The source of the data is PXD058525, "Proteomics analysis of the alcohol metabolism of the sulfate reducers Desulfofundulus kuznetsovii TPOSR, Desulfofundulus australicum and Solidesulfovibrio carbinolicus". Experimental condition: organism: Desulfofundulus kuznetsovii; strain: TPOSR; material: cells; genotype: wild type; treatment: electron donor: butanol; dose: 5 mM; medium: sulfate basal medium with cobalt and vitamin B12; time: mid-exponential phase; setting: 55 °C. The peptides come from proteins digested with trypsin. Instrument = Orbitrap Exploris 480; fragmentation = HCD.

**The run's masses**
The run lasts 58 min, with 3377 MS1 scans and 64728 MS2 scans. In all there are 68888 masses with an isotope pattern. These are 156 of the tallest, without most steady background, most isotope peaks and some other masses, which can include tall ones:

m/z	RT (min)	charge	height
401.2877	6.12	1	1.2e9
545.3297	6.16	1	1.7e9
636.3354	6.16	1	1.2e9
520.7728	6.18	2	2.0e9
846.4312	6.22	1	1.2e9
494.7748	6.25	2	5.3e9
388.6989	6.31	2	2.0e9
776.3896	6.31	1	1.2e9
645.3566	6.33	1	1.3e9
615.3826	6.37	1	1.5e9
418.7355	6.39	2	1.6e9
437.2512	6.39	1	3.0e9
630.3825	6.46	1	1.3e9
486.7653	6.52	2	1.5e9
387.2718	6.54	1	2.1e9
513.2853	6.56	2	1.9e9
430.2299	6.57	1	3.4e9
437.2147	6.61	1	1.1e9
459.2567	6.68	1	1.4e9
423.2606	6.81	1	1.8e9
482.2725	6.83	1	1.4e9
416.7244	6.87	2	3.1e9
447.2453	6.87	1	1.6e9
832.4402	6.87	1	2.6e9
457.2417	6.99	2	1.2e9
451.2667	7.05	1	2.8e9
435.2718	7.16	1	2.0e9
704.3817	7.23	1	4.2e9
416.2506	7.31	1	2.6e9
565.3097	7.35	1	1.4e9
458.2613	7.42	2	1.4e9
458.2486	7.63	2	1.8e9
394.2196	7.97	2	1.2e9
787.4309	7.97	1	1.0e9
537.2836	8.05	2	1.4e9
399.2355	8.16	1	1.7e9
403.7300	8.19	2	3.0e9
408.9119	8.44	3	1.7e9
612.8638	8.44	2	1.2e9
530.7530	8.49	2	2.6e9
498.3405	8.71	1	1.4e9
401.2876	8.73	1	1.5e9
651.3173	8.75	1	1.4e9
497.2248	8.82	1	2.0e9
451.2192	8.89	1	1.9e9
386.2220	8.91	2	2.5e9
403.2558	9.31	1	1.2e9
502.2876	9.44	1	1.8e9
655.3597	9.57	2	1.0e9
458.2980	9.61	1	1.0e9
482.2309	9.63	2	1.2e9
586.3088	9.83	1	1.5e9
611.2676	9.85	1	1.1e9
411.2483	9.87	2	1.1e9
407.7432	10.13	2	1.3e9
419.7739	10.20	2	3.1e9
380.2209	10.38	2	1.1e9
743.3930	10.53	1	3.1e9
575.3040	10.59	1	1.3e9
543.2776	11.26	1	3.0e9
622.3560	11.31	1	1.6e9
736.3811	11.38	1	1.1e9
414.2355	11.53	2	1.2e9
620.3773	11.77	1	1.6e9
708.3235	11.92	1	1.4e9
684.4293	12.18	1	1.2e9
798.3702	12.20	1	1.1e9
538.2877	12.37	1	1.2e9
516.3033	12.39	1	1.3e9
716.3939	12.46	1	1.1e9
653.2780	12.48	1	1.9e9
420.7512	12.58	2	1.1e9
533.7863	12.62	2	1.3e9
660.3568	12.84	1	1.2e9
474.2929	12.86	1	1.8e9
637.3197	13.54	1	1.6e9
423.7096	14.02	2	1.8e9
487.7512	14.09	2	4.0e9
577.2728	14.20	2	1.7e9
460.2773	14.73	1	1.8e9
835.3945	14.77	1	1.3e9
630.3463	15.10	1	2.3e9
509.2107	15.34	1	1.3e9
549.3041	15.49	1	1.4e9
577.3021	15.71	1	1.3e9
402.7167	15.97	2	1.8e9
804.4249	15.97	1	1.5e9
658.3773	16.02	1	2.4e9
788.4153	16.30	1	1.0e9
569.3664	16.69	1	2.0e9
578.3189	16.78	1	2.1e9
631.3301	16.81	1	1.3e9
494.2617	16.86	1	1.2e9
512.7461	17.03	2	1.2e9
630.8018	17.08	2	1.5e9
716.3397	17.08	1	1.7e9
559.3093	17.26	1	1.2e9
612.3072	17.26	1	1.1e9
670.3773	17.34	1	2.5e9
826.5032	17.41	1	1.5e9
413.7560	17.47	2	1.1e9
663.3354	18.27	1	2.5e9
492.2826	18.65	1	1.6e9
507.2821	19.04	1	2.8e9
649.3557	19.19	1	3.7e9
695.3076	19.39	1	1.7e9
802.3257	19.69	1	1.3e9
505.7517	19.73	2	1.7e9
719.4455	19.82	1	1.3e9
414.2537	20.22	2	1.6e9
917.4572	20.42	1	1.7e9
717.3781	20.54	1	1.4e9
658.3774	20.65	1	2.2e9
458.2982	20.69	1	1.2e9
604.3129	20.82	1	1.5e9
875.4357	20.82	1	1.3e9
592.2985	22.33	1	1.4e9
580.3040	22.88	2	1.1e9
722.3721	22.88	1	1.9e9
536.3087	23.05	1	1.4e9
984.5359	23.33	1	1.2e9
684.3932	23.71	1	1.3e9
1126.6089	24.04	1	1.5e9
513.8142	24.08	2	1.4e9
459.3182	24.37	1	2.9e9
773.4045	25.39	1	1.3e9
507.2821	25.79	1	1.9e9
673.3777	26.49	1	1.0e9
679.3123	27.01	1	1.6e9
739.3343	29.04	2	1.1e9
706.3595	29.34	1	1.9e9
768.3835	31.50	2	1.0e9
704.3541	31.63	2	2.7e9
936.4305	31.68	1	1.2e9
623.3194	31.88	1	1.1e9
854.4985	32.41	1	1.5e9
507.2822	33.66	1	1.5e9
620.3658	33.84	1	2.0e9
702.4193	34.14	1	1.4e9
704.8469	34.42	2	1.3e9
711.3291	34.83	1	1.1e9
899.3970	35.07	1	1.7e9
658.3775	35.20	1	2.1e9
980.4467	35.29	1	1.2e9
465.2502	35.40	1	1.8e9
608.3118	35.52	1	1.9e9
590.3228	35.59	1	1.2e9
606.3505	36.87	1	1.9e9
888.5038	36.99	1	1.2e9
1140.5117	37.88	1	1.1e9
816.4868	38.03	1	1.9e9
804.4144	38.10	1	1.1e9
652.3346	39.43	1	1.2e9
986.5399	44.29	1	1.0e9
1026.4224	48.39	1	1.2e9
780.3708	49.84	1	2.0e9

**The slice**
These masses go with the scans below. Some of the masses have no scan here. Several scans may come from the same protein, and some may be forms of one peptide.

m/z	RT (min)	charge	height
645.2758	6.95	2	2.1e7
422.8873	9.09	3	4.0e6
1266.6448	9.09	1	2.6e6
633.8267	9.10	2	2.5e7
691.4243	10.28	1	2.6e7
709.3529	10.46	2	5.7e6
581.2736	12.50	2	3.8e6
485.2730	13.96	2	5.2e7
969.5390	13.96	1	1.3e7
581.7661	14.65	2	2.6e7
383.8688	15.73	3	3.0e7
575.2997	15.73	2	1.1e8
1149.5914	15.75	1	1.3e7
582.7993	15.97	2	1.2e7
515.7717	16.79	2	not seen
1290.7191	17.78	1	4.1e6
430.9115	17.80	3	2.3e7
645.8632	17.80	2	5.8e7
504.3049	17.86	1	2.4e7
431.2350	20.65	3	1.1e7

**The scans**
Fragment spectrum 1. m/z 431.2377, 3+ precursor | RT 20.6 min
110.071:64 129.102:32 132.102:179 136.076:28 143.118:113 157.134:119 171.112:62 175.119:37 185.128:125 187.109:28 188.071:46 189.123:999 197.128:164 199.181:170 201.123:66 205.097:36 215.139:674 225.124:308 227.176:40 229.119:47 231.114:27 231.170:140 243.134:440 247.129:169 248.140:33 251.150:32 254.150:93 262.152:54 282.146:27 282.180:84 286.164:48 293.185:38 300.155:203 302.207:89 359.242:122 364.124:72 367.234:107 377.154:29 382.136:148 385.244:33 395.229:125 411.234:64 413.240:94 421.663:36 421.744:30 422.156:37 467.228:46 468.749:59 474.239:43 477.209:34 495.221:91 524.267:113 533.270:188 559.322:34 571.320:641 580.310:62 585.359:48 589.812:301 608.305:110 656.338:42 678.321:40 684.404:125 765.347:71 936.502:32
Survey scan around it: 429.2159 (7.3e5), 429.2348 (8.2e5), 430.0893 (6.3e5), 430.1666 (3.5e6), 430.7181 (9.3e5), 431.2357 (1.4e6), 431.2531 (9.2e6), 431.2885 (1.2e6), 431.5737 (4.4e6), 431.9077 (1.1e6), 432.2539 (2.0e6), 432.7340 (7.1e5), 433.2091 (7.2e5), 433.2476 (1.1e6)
Best match: IIEDHLPDLAR (99%)
From: Precorrin-8X methylmutase /cobalt-precorrin 8 methylmutase (SAMN02745219_00947, A0A1M6DKG9, Desulfofundulus thermosubterraneus)
Explained peaks:
110.071 64 imm. H
129.102 32 ?
132.102 179 ?
136.076 28 ?
143.118 113 ?
157.134 119 ?
171.112 62 ?
175.119 37 y1
185.128 125 ?
187.109 28 ?
188.071 46 ?
189.123 999 ?
197.128 164 ?
199.181 170 a2
201.123 66 ?
205.097 36 ?
215.139 674 ?
225.124 308 ?
227.176 40 b2
229.119 47 ?
231.114 27 ?
231.170 140 ?
243.134 440 ?
247.129 169 ?
248.140 33 ?
251.150 32 ?
254.150 93 ?
262.152 54 ?
282.146 27 ?
282.180 84 ?
286.164 48 y5^2
293.185 38 ?
300.155 203 int DLA
302.207 89 ?
359.242 122 y3
364.124 72 int EDH-H2O
367.234 107 ?
377.154 29 ?
382.136 148 int EDH
385.244 33 ?
395.229 125 ?
411.234 64 y7^2
413.240 94 ?
421.663 36 ?
421.744 30 ?
422.156 37 ?
467.228 46 ?
468.749 59 y8^2
474.239 43 ?
477.209 34 ?
495.221 91 int IEDH
524.267 113 y9-H2O^2
533.270 188 y9^2
559.322 34 ?
571.320 641 y5
580.310 62 a5
585.359 48 ?
589.812 301 y10^2
608.305 110 b5
656.338 42 ?
678.321 40 ?
684.404 125 y6
765.347 71 ?
936.502 32 ?

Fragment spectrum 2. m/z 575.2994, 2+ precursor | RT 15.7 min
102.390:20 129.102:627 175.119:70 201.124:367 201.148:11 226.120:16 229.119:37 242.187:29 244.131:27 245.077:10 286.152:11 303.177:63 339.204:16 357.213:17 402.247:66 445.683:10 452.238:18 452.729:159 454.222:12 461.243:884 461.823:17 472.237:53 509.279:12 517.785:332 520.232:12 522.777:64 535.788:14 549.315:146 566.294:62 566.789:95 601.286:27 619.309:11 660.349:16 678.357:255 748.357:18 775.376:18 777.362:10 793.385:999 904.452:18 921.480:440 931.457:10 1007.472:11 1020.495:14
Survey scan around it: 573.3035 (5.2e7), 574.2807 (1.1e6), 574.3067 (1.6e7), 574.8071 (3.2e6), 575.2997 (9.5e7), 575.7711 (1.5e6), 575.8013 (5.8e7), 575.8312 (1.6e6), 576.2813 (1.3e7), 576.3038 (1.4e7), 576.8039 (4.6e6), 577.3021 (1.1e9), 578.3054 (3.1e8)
Best match: DIKDEFVQR (99%)
From: 3-hydroxybutyryl-CoA dehydrogenase (GFC01_17415, A0A6N7IV87, Desulfofundulus thermobenzoicus)
Explained peaks:
102.390 20 ?
129.102 627 ?
175.119 70 y1
201.124 367 a2
201.148 11 ?
226.120 16 ?
229.119 37 b2
242.187 29 int IK
244.131 27 int KD
245.077 10 int DE
286.152 11 y2-NH3
303.177 63 y2
339.204 16 b3-H2O
357.213 17 b3
402.247 66 y3
445.683 10 ?
452.238 18 y7-H2O^2
452.729 159 y7-NH3^2
454.222 12 ?
461.243 884 y7^2
461.823 17 ?
472.237 53 b4
509.279 12 ?
517.785 332 y8^2
520.232 12 ?
522.777 64 ?
535.788 14 ?
549.315 146 y4
566.294 62 precursor-H2O^2
566.789 95 precursor-NH3^2
601.286 27 b5
619.309 11 ?
660.349 16 y5-H2O
678.357 255 y5
748.357 18 b6
775.376 18 y6-H2O
777.362 10 ?
793.385 999 y6
904.452 18 y7-NH3
921.480 440 y7
931.457 10 ?
1007.472 11 ?
1020.495 14 ?

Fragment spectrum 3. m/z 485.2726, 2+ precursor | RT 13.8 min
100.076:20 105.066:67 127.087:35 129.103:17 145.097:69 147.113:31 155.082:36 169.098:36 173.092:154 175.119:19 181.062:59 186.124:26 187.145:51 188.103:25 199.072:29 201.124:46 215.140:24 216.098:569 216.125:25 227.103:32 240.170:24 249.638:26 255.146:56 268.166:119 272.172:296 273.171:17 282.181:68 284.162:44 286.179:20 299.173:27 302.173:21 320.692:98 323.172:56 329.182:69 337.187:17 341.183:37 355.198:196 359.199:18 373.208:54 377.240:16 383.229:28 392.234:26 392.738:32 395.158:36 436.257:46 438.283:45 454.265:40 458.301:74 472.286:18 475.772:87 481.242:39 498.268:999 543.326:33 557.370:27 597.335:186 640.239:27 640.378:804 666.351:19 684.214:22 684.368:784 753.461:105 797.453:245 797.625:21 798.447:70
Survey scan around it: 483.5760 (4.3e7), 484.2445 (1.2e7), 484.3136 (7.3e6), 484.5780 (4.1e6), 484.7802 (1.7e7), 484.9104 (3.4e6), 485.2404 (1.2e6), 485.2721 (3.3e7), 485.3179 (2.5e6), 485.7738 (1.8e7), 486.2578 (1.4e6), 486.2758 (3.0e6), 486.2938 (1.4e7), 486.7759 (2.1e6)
Best match: ATISVPEPR (99%)
From: Ribosome-recycling factor (frr, A0A1M6B384, Desulfofundulus thermosubterraneus)
Explained peaks:
100.076 20 ?
105.066 67 ?
127.087 35 ?
129.103 17 ?
145.097 69 a2
147.113 31 ?
155.082 36 b2-H2O
169.098 36 ?
173.092 154 b2
175.119 19 y1
181.062 59 ?
186.124 26 ?
187.145 51 int TI-CO
188.103 25 ?
199.072 29 ?
201.124 46 int IS
215.140 24 int TI
216.098 569 ?
216.125 25 ?
227.103 32 int PE
240.170 24 ?
249.638 26 y4^2
255.146 56 y2-NH3
268.166 119 b3-H2O
272.172 296 y2
273.171 17 ?
282.181 68 ?
284.162 44 int SVP
286.179 20 b3
299.173 27 y5^2
302.173 21 int TIS
320.692 98 ?
323.172 56 ?
329.182 69 ?
337.187 17 ?
341.183 37 ?
355.198 196 b4-H2O
359.199 18 ?
373.208 54 b4
377.240 16 ?
383.229 28 ?
392.234 26 ?
392.738 32 ?
395.158 36 ?
436.257 46 ?
438.283 45 ?
454.265 40 b5-H2O
458.301 74 ?
472.286 18 ?
475.772 87 ?
481.242 39 y4-NH3
498.268 999 y4
543.326 33 ?
557.370 27 ?
597.335 186 y5
640.239 27 ?
640.378 804 ?
666.351 19 ?
684.214 22 ?
684.368 784 y6
753.461 105 ?
797.453 245 y7
797.625 21 ?
798.447 70 ?

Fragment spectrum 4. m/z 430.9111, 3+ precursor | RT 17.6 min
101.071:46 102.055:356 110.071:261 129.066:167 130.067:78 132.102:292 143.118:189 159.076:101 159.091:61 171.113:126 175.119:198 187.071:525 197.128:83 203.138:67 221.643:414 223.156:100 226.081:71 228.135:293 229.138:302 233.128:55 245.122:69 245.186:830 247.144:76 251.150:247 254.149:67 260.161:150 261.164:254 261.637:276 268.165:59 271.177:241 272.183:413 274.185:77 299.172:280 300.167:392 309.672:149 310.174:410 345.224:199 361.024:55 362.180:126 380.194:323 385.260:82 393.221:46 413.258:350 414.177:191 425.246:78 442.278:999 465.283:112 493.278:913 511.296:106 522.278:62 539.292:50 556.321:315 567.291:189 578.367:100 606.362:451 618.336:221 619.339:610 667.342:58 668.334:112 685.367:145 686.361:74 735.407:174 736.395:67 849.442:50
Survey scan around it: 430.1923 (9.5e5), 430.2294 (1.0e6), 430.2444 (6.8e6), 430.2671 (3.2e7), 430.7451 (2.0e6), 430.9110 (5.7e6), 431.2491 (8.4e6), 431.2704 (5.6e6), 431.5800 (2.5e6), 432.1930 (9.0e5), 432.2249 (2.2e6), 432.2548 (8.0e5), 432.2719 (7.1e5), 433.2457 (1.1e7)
Best match: HLELIENPAVR (99%)
From: Iron-only hydrogenase maturation protein HydG (SAMN02745218_00480, A0A1M4UDL1, Desulfofundulus australicus)
Explained peaks:
101.071 46 ?
102.055 356 imm. E
110.071 261 imm. H
129.066 167 ?
130.067 78 ?
132.102 292 ?
143.118 189 ?
159.076 101 ?
159.091 61 ?
171.113 126 ?
175.119 198 y1
187.071 525 ?
197.128 83 ?
203.138 67 ?
221.643 414 y4^2
223.156 100 a2
226.081 71 ?
228.135 293 ?
229.138 302 ?
233.128 55 ?
245.122 69 ?
245.186 830 ?
247.144 76 b4^2
251.150 247 b2
254.149 67 ?
260.161 150 ?
261.164 254 ?
261.637 276 ?
268.165 59 int PAV
271.177 241 ?
272.183 413 ?
274.185 77 y2
299.172 280 ?
300.167 392 ?
309.672 149 ?
310.174 410 ?
345.224 199 y3
361.024 55 ?
362.180 126 b3-H2O
380.194 323 b3
385.260 82 ?
393.221 46 ?
413.258 350 ?
414.177 191 ?
425.246 78 ?
442.278 999 y4
465.283 112 a4
493.278 913 b4
511.296 106 ?
522.278 62 ?
539.292 50 y5-NH3
556.321 315 y5
567.291 189 ?
578.367 100 a5
606.362 451 b5
618.336 221 ?
619.339 610 ?
667.342 58 ?
668.334 112 y6-NH3
685.367 145 y6
686.361 74 ?
735.407 174 b6
736.395 67 ?
849.442 50 b7

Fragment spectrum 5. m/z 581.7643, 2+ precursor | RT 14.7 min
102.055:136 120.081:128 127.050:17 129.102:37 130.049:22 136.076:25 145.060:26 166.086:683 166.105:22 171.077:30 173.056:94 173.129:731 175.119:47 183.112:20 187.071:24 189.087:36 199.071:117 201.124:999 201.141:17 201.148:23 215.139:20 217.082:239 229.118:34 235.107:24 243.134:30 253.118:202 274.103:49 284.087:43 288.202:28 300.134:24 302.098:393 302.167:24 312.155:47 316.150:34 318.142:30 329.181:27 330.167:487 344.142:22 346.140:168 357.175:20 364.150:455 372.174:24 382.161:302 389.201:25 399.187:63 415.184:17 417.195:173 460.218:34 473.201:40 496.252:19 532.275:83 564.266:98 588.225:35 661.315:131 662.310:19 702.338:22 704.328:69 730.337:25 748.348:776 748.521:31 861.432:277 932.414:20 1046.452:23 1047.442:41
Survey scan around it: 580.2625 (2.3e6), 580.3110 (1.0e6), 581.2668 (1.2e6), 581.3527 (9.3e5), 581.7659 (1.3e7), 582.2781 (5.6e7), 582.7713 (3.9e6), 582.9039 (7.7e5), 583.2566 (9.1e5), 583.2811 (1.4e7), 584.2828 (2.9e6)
Best match: N(deam)GEISEDELR (98%)
From: Ribosome-recycling factor (frr, A0A1M6B384, Desulfofundulus thermosubterraneus)
Explained peaks:
102.055 136 imm. E
120.081 128 ?
127.050 17 ?
129.102 37 ?
130.049 22 ?
136.076 25 ?
145.060 26 a2
166.086 683 ?
166.105 22 ?
171.077 30 ?
173.056 94 b2
173.129 731 ?
175.119 47 y1
183.112 20 ?
187.071 24 ?
189.087 36 ?
199.071 117 ?
201.124 999 ?
201.141 17 ?
201.148 23 ?
215.139 20 ?
217.082 239 ?
229.118 34 ?
235.107 24 ?
243.134 30 ?
253.118 202 ?
274.103 49 a3
284.087 43 b3-H2O
288.202 28 y2
300.134 24 ?
302.098 393 b3
302.167 24 ?
312.155 47 int EIS-H2O
316.150 34 ?
318.142 30 ?
329.181 27 ?
330.167 487 int EIS
344.142 22 ?
346.140 168 ?
357.175 20 ?
364.150 455 ?
372.174 24 ?
382.161 302 ?
389.201 25 ?
399.187 63 ?
415.184 17 b4
417.195 173 ?
460.218 34 ?
473.201 40 ?
496.252 19 ?
532.275 83 y4
564.266 98 ?
588.225 35 ?
661.315 131 y5
662.310 19 ?
702.338 22 ?
704.328 69 ?
730.337 25 y6-H2O
748.348 776 y6
748.521 31 ?
861.432 277 y7
932.414 20 ?
1046.452 23 ?
1047.442 41 ?

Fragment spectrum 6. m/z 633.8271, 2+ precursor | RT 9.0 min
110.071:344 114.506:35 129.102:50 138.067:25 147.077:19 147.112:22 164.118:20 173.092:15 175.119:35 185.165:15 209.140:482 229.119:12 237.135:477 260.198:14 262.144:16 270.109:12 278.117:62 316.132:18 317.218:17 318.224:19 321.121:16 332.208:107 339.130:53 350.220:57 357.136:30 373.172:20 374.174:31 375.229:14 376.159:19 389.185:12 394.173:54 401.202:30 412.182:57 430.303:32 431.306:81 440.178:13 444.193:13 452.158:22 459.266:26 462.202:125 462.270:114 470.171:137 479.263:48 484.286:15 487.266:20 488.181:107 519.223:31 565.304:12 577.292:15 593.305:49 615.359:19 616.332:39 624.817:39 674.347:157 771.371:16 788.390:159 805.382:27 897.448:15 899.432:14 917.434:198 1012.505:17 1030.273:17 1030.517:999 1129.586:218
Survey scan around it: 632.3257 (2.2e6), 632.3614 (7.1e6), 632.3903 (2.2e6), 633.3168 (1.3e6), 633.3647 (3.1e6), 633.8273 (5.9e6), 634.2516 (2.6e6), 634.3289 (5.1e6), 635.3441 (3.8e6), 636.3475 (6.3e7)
Best match: HVLENPDSISR (99%)
From: Flotillin-like protein FloA (floA, A0A1M4T0I8, Desulfofundulus australicus)
Explained peaks:
110.071 344 imm. H
114.506 35 ?
129.102 50 ?
138.067 25 ?
147.077 19 ?
147.112 22 ?
164.118 20 ?
173.092 15 ?
175.119 35 y1
185.165 15 ?
209.140 482 a2
229.119 12 ?
237.135 477 b2
260.198 14 ?
262.144 16 ?
270.109 12 ?
278.117 62 ?
316.132 18 ?
317.218 17 ?
318.224 19 ?
321.121 16 ?
332.208 107 b3-H2O
339.130 53 ?
350.220 57 b3
357.136 30 ?
373.172 20 ?
374.174 31 ?
375.229 14 ?
376.159 19 ?
389.185 12 ?
394.173 54 ?
401.202 30 ?
412.182 57 ?
430.303 32 ?
431.306 81 ?
440.178 13 ?
444.193 13 ?
452.158 22 ?
459.266 26 ?
462.202 125 ?
462.270 114 y4
470.171 137 ?
479.263 48 b4
484.286 15 ?
487.266 20 ?
488.181 107 ?
519.223 31 ?
565.304 12 ?
577.292 15 y5
593.305 49 b5
615.359 19 ?
616.332 39 ?
624.817 39 precursor-H2O^2
674.347 157 y6
771.371 16 y7-NH3
788.390 159 y7
805.382 27 b7
897.448 15 ?
899.432 14 ?
917.434 198 y8
1012.505 17 y9-H2O
1030.273 17 ?
1030.517 999 y9
1129.586 218 y10

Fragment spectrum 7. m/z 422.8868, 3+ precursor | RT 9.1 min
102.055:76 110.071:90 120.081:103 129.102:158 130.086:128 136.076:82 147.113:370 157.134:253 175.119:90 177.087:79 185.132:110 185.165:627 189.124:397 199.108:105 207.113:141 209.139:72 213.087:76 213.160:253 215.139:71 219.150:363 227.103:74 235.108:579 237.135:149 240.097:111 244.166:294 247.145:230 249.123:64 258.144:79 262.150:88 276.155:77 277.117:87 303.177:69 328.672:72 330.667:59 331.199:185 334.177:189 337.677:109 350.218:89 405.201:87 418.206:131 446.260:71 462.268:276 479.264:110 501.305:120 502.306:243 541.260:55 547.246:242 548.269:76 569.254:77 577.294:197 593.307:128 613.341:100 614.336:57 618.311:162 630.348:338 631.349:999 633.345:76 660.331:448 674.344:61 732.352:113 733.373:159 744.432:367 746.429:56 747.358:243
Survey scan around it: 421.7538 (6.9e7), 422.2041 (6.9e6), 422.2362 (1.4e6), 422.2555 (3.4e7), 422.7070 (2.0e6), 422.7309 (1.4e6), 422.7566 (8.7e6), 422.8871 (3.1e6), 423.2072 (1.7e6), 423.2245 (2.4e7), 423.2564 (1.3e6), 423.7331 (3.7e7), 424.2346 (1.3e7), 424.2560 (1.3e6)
Same neutral mass as scan 6, in a different charge state and at about the same time. Shared peaks include scan 6's b2, b3, b4, b5, y1, y4, y5 and y6.
Best match: HVLENPDSISR (90%)
From: Flotillin-like protein FloA (floA, A0A1M4T0I8, Desulfofundulus australicus)
Explained peaks:
102.055 76 imm. E
110.071 90 imm. H
120.081 103 ?
129.102 158 ?
130.086 128 ?
136.076 82 ?
147.113 370 ?
157.134 253 ?
175.119 90 y1
177.087 79 ?
185.132 110 ?
185.165 627 ?
189.124 397 ?
199.108 105 ?
207.113 141 ?
209.139 72 a2
213.087 76 ?
213.160 253 ?
215.139 71 ?
219.150 363 ?
227.103 74 ?
235.108 579 ?
237.135 149 b2
240.097 111 ?
244.166 294 ?
247.145 230 ?
249.123 64 ?
258.144 79 ?
262.150 88 y2
276.155 77 ?
277.117 87 ?
303.177 69 ?
328.672 72 y6-H2O^2
330.667 59 ?
331.199 185 ?
334.177 189 ?
337.677 109 y6^2
350.218 89 b3
405.201 87 ?
418.206 131 ?
446.260 71 ?
462.268 276 y4
479.264 110 b4
501.305 120 ?
502.306 243 ?
541.260 55 ?
547.246 242 ?
548.269 76 ?
569.254 77 ?
577.294 197 y5
593.307 128 b5
613.341 100 ?
614.336 57 ?
618.311 162 ?
630.348 338 ?
631.349 999 ?
633.345 76 ?
660.331 448 ?
674.344 61 y6
732.352 113 ?
733.373 159 ?
744.432 367 ?
746.429 56 ?
747.358 243 ?

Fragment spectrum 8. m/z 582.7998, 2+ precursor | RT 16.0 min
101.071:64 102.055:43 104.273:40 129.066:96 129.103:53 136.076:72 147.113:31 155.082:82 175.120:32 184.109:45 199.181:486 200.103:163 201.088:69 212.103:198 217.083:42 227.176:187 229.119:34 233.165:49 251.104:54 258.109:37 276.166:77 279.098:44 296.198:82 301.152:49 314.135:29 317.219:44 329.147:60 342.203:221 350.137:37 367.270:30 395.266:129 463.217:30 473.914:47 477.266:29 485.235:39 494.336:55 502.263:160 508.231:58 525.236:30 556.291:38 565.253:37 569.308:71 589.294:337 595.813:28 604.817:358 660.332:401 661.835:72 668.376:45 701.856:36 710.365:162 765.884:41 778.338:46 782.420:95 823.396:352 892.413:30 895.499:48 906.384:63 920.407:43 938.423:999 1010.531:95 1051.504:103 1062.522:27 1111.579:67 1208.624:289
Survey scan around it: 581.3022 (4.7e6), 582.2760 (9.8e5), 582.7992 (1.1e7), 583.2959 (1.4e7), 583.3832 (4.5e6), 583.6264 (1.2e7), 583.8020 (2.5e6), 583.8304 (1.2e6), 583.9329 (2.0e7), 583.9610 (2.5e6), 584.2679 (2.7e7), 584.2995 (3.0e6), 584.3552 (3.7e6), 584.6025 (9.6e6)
Best match: LLDYASPETR (99%)
From: Iron-only hydrogenase maturation protein HydG (SAMN02745218_00480, A0A1M4UDL1, Desulfofundulus australicus)
Explained peaks:
101.071 64 ?
102.055 43 imm. E
104.273 40 ?
129.066 96 ?
129.103 53 ?
136.076 72 imm. Y
147.113 31 ?
155.082 82 ?
175.120 32 y1
184.109 45 ?
199.181 486 a2
200.103 163 ?
201.088 69 ?
212.103 198 ?
217.083 42 ?
227.176 187 b2
229.119 34 int LD
233.165 49 ?
251.104 54 int DY-CO
258.109 37 ?
276.166 77 y2
279.098 44 int DY
296.198 82 ?
301.152 49 ?
314.135 29 int SPE
317.219 44 ?
329.147 60 ?
342.203 221 b3
350.137 37 int DYA
367.270 30 ?
395.266 129 ?
463.217 30 int LDYA
473.914 47 ?
477.266 29 ?
485.235 39 y4-NH3
494.336 55 ?
502.263 160 y4
508.231 58 ?
525.236 30 ?
556.291 38 ?
565.253 37 ?
569.308 71 ?
589.294 337 y5
595.813 28 ?
604.817 358 ?
660.332 401 y6
661.835 72 ?
668.376 45 ?
701.856 36 ?
710.365 162 ?
765.884 41 ?
778.338 46 ?
782.420 95 ?
823.396 352 y7
892.413 30 ?
895.499 48 ?
906.384 63 ?
920.407 43 y8-H2O
938.423 999 y8
1010.531 95 ?
1051.504 103 y9
1062.522 27 ?
1111.579 67 ?
1208.624 289 ?

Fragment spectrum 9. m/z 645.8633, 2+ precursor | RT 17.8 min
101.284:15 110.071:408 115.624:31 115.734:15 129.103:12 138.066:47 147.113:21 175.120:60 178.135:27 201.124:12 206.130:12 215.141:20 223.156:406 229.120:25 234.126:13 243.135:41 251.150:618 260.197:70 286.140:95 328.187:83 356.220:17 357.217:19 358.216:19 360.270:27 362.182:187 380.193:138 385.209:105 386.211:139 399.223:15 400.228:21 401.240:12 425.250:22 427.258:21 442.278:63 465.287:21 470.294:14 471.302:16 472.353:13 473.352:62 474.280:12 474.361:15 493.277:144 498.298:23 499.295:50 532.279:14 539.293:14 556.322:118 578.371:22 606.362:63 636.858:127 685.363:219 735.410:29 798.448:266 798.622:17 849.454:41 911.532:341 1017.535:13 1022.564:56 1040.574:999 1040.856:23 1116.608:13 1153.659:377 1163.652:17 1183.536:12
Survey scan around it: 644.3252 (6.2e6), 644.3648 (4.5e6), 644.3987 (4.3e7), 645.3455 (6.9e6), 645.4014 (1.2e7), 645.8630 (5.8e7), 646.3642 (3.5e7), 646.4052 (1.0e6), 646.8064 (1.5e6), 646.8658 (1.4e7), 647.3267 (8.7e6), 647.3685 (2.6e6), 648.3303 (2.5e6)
Same neutral mass as scan 4, in a different charge state and at about the same time. Recurring here: that scan's b4, b5, b6, b7, y1, y4, y5 and y6.
Best match: HLELIENPAVR (99%)
From: Iron-only hydrogenase maturation protein HydG (SAMN02745218_00480, A0A1M4UDL1, Desulfofundulus australicus)
Explained peaks:
101.284 15 ?
110.071 408 imm. H
115.624 31 ?
115.734 15 ?
129.103 12 ?
138.066 47 ?
147.113 21 ?
175.120 60 y1
178.135 27 ?
201.124 12 ?
206.130 12 ?
215.141 20 int LE-CO
223.156 406 a2
229.120 25 ?
234.126 13 ?
243.135 41 int LE
251.150 618 b2
260.197 70 ?
286.140 95 ?
328.187 83 ?
356.220 17 int LEL
357.217 19 ?
358.216 19 ?
360.270 27 ?
362.182 187 b3-H2O
380.193 138 b3
385.209 105 ?
386.211 139 ?
399.223 15 ?
400.228 21 ?
401.240 12 ?
425.250 22 y4-NH3
427.258 21 ?
442.278 63 y4
465.287 21 ?
470.294 14 ?
471.302 16 ?
472.353 13 ?
473.352 62 ?
474.280 12 ?
474.361 15 ?
493.277 144 b4
498.298 23 ?
499.295 50 ?
532.279 14 ?
539.293 14 y5-NH3
556.322 118 y5
578.371 22 a5
606.362 63 b5
636.858 127 precursor-H2O^2
685.363 219 y6
735.410 29 b6
798.448 266 y7
798.622 17 ?
849.454 41 b7
911.532 341 y8
1017.535 13 b9
1022.564 56 y9-H2O
1040.574 999 y9
1040.856 23 ?
1116.608 13 b10
1153.659 377 y10
1163.652 17 ?
1183.536 12 ?

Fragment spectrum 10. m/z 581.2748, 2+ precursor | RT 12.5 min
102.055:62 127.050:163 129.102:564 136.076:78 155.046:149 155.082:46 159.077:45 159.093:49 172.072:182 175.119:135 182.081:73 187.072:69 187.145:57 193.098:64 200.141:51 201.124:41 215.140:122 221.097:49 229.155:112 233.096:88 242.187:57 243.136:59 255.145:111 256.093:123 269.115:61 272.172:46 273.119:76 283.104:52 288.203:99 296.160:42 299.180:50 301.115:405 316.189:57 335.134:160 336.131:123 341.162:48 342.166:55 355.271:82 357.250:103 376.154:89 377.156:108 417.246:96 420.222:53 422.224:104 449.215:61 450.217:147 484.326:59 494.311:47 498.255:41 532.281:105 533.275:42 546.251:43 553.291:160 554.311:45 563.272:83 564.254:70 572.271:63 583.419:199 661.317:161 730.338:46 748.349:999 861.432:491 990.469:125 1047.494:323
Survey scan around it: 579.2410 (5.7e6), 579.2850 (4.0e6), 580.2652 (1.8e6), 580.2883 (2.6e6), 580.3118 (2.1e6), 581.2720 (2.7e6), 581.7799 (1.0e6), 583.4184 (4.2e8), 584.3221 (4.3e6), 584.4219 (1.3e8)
Relative to scan 5, the neutral mass is about 0.98 Da lighter. The peaks in common include scan 5's y1, y2, y5, y6 and y7. Moved by the same mass: that scan's b2 to 172.072, b3 to 301.115.
Best match: NGEISEDELR (99%)
From: Ribosome-recycling factor (frr, A0A1M6B384, Desulfofundulus thermosubterraneus)
Explained peaks:
102.055 62 imm. E
127.050 163 ?
129.102 564 ?
136.076 78 ?
155.046 149 b2-NH3
155.082 46 ?
159.077 45 int GE-CO
159.093 49 ?
172.072 182 b2
175.119 135 y1
182.081 73 ?
187.072 69 int GE
187.145 57 ?
193.098 64 ?
200.141 51 ?
201.124 41 int IS
215.140 122 int EI-CO
221.097 49 ?
229.155 112 ?
233.096 88 ?
242.187 57 ?
243.136 59 int EI
255.145 111 ?
256.093 123 ?
269.115 61 ?
272.172 46 ?
273.119 76 a3
283.104 52 b3-H2O
288.203 99 y2
296.160 42 ?
299.180 50 ?
301.115 405 b3
316.189 57 ?
335.134 160 ?
336.131 123 ?
341.162 48 ?
342.166 55 ?
355.271 82 ?
357.250 103 ?
376.154 89 ?
377.156 108 ?
417.246 96 y3
420.222 53 ?
422.224 104 ?
449.215 61 ?
450.217 147 ?
484.326 59 ?
494.311 47 ?
498.255 41 ?
532.281 105 ?
533.275 42 ?
546.251 43 ?
553.291 160 ?
554.311 45 ?
563.272 83 ?
564.254 70 ?
572.271 63 precursor-H2O^2
583.419 199 ?
661.317 161 y5
730.338 46 y6-H2O
748.349 999 y6
861.432 491 y7
990.469 125 y8
1047.494 323 y9

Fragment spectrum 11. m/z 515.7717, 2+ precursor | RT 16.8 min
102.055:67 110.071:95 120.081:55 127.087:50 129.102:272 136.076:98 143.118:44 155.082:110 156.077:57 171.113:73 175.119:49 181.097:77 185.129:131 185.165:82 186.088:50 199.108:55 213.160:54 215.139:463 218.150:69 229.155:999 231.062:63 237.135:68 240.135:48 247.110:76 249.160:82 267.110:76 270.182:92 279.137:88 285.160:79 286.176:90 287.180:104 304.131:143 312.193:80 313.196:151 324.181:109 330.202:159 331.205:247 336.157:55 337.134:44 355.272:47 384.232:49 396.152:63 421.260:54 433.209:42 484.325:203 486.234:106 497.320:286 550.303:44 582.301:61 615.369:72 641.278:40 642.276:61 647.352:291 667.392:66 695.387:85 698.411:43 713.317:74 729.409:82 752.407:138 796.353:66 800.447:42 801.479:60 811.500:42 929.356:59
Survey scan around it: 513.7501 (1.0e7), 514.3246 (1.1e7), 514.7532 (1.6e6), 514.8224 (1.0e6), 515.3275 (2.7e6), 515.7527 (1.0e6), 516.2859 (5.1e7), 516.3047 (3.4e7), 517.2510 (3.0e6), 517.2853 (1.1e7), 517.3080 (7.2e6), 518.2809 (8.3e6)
Best match: unassigned

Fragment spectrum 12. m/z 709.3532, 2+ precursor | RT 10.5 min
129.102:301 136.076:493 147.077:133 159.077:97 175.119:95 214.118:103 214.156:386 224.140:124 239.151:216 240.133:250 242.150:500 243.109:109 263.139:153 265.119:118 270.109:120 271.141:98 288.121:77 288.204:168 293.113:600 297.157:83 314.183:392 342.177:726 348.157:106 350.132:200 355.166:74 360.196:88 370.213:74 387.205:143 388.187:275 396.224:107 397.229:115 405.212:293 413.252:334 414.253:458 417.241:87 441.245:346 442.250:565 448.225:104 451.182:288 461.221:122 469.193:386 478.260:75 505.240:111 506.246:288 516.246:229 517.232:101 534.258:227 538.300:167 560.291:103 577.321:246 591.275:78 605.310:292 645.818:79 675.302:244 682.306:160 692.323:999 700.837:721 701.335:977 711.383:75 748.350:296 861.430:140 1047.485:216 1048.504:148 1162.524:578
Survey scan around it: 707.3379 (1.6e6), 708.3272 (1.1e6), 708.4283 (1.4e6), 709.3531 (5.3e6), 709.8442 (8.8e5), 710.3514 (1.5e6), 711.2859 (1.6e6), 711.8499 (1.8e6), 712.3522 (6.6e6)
Compared with scan 10, the neutral mass is about 256.16 Da heavier. Shared peaks include scan 10's y1, y2, y3, y6, y7 and y9.
Best match: QKNGEISEDELR (85%)
From: Ribosome-recycling factor (frr, A0A1M6B384, Desulfofundulus thermosubterraneus)
Explained peaks:
129.102 301 ?
136.076 493 ?
147.077 133 ?
159.077 97 ?
175.119 95 y1
214.118 103 ?
214.156 386 ?
224.140 124 ?
239.151 216 b2-H2O
240.133 250 b2-NH3
242.150 500 ?
243.109 109 ?
263.139 153 ?
265.119 118 ?
270.109 120 ?
271.141 98 ?
288.121 77 ?
288.204 168 y2
293.113 600 ?
297.157 83 ?
314.183 392 ?
342.177 726 ?
348.157 106 ?
350.132 200 ?
355.166 74 ?
360.196 88 ?
370.213 74 ?
387.205 143 ?
388.187 275 ?
396.224 107 ?
397.229 115 ?
405.212 293 ?
413.252 334 ?
414.253 458 ?
417.241 87 y3
441.245 346 ?
442.250 565 ?
448.225 104 ?
451.182 288 ?
461.221 122 ?
469.193 386 ?
478.260 75 ?
505.240 111 ?
506.246 288 ?
516.246 229 ?
517.232 101 ?
534.258 227 ?
538.300 167 ?
560.291 103 ?
577.321 246 ?
591.275 78 ?
605.310 292 ?
645.818 79 ?
675.302 244 ?
682.306 160 ?
692.323 999 ?
700.837 721 precursor-NH3^2
701.335 977 precursor-NH3^2 isotope
711.383 75 ?
748.350 296 y6
861.430 140 y7
1047.485 216 y9
1048.504 148 ?
1162.524 578 ?

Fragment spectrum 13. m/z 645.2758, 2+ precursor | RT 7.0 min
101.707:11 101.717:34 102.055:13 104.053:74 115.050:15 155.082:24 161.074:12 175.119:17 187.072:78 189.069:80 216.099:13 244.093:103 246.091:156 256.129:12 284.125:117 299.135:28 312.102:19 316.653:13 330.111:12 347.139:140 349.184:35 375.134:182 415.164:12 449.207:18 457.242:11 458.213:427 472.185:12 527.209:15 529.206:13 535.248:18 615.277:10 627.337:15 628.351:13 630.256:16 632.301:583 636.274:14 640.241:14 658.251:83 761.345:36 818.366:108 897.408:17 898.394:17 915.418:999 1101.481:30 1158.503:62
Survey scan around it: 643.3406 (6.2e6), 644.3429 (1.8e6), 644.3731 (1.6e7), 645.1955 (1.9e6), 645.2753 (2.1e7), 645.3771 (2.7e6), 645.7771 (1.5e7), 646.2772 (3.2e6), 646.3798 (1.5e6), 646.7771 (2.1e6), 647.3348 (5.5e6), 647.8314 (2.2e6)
Best match: MGGEPGEPGESSR (99%)
From: Flotillin-like protein FloA (floA, A0A1M4T0I8, Desulfofundulus australicus)
Explained peaks:
101.707 11 ?
101.717 34 ?
102.055 13 imm. E
104.053 74 imm. M
115.050 15 int GG
155.082 24 int PG
161.074 12 a2
175.119 17 y1
187.072 78 int GE
189.069 80 b2
216.099 13 ?
244.093 103 int GGE
246.091 156 b3
256.129 12 ?
284.125 117 int GEP
299.135 28 ?
312.102 19 ?
316.653 13 y6^2
330.111 12 ?
347.139 140 a4
349.184 35 y3
375.134 182 b4
415.164 12 ?
449.207 18 y9-H2O^2
457.242 11 ?
458.213 427 y9^2
472.185 12 b5
527.209 15 ?
529.206 13 b6
535.248 18 y5
615.277 10 y6-NH3
627.337 15 ?
628.351 13 ?
630.256 16 a7
632.301 583 y6
636.274 14 precursor-H2O^2
640.241 14 b7-H2O
658.251 83 b7
761.345 36 y7
818.366 108 y8
897.408 17 y9-H2O
898.394 17 y9-NH3
915.418 999 y9
1101.481 30 y11
1158.503 62 y12

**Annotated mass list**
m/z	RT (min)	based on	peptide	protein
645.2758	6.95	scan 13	MGGEPGEPGESSR	floA
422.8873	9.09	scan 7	HVLENPDSISR	floA
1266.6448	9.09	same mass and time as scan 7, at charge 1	HVLENPDSISR	floA
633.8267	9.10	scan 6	HVLENPDSISR	floA
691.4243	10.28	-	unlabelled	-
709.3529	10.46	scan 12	QKNGEISEDELR	frr
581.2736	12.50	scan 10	NGEISEDELR	frr
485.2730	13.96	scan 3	ATISVPEPR	frr
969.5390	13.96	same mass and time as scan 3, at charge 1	ATISVPEPR	frr
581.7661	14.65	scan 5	N(deam)GEISEDELR	frr
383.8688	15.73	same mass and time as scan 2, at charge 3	DIKDEFVQR	3-hydroxybutyryl-CoA dehydrogenase (A0A6N7IV87)
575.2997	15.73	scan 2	DIKDEFVQR	3-hydroxybutyryl-CoA dehydrogenase (A0A6N7IV87)
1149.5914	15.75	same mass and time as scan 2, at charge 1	DIKDEFVQR	3-hydroxybutyryl-CoA dehydrogenase (A0A6N7IV87)
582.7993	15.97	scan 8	LLDYASPETR	Iron-only hydrogenase maturation protein HydG (A0A1M4UDL1)
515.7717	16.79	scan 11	unlabelled	-
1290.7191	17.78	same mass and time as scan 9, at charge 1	HLELIENPAVR	Iron-only hydrogenase maturation protein HydG (A0A1M4UDL1)
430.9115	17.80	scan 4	HLELIENPAVR	Iron-only hydrogenase maturation protein HydG (A0A1M4UDL1)
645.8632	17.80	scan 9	HLELIENPAVR	Iron-only hydrogenase maturation protein HydG (A0A1M4UDL1)
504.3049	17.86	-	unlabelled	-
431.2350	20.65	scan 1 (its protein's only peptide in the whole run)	IIEDHLPDLAR	Precorrin-8X methylmutase /cobalt-precorrin 8 methylmutase (A0A1M6DKG9) (rests on one peptide)

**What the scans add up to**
- Scans 3, 5, 10 and 12: 3 peptides of Ribosome-recycling factor (frr, A0A1M6B384, Desulfofundulus thermosubterraneus). These scans cover residues 56-64 and 144-155 of its 186 residues.
- Scans 4, 8 and 9: 2 peptides of Iron-only hydrogenase maturation protein HydG (SAMN02745218_00480, A0A1M4UDL1, Desulfofundulus australicus). These scans cover residues 422-431 and 441-451 of its 470 residues.
- Scans 6, 7 and 13: 2 peptides of Flotillin-like protein FloA (floA, A0A1M4T0I8, Desulfofundulus australicus). These scans cover residues 193-203 and 321-333 of its 338 residues.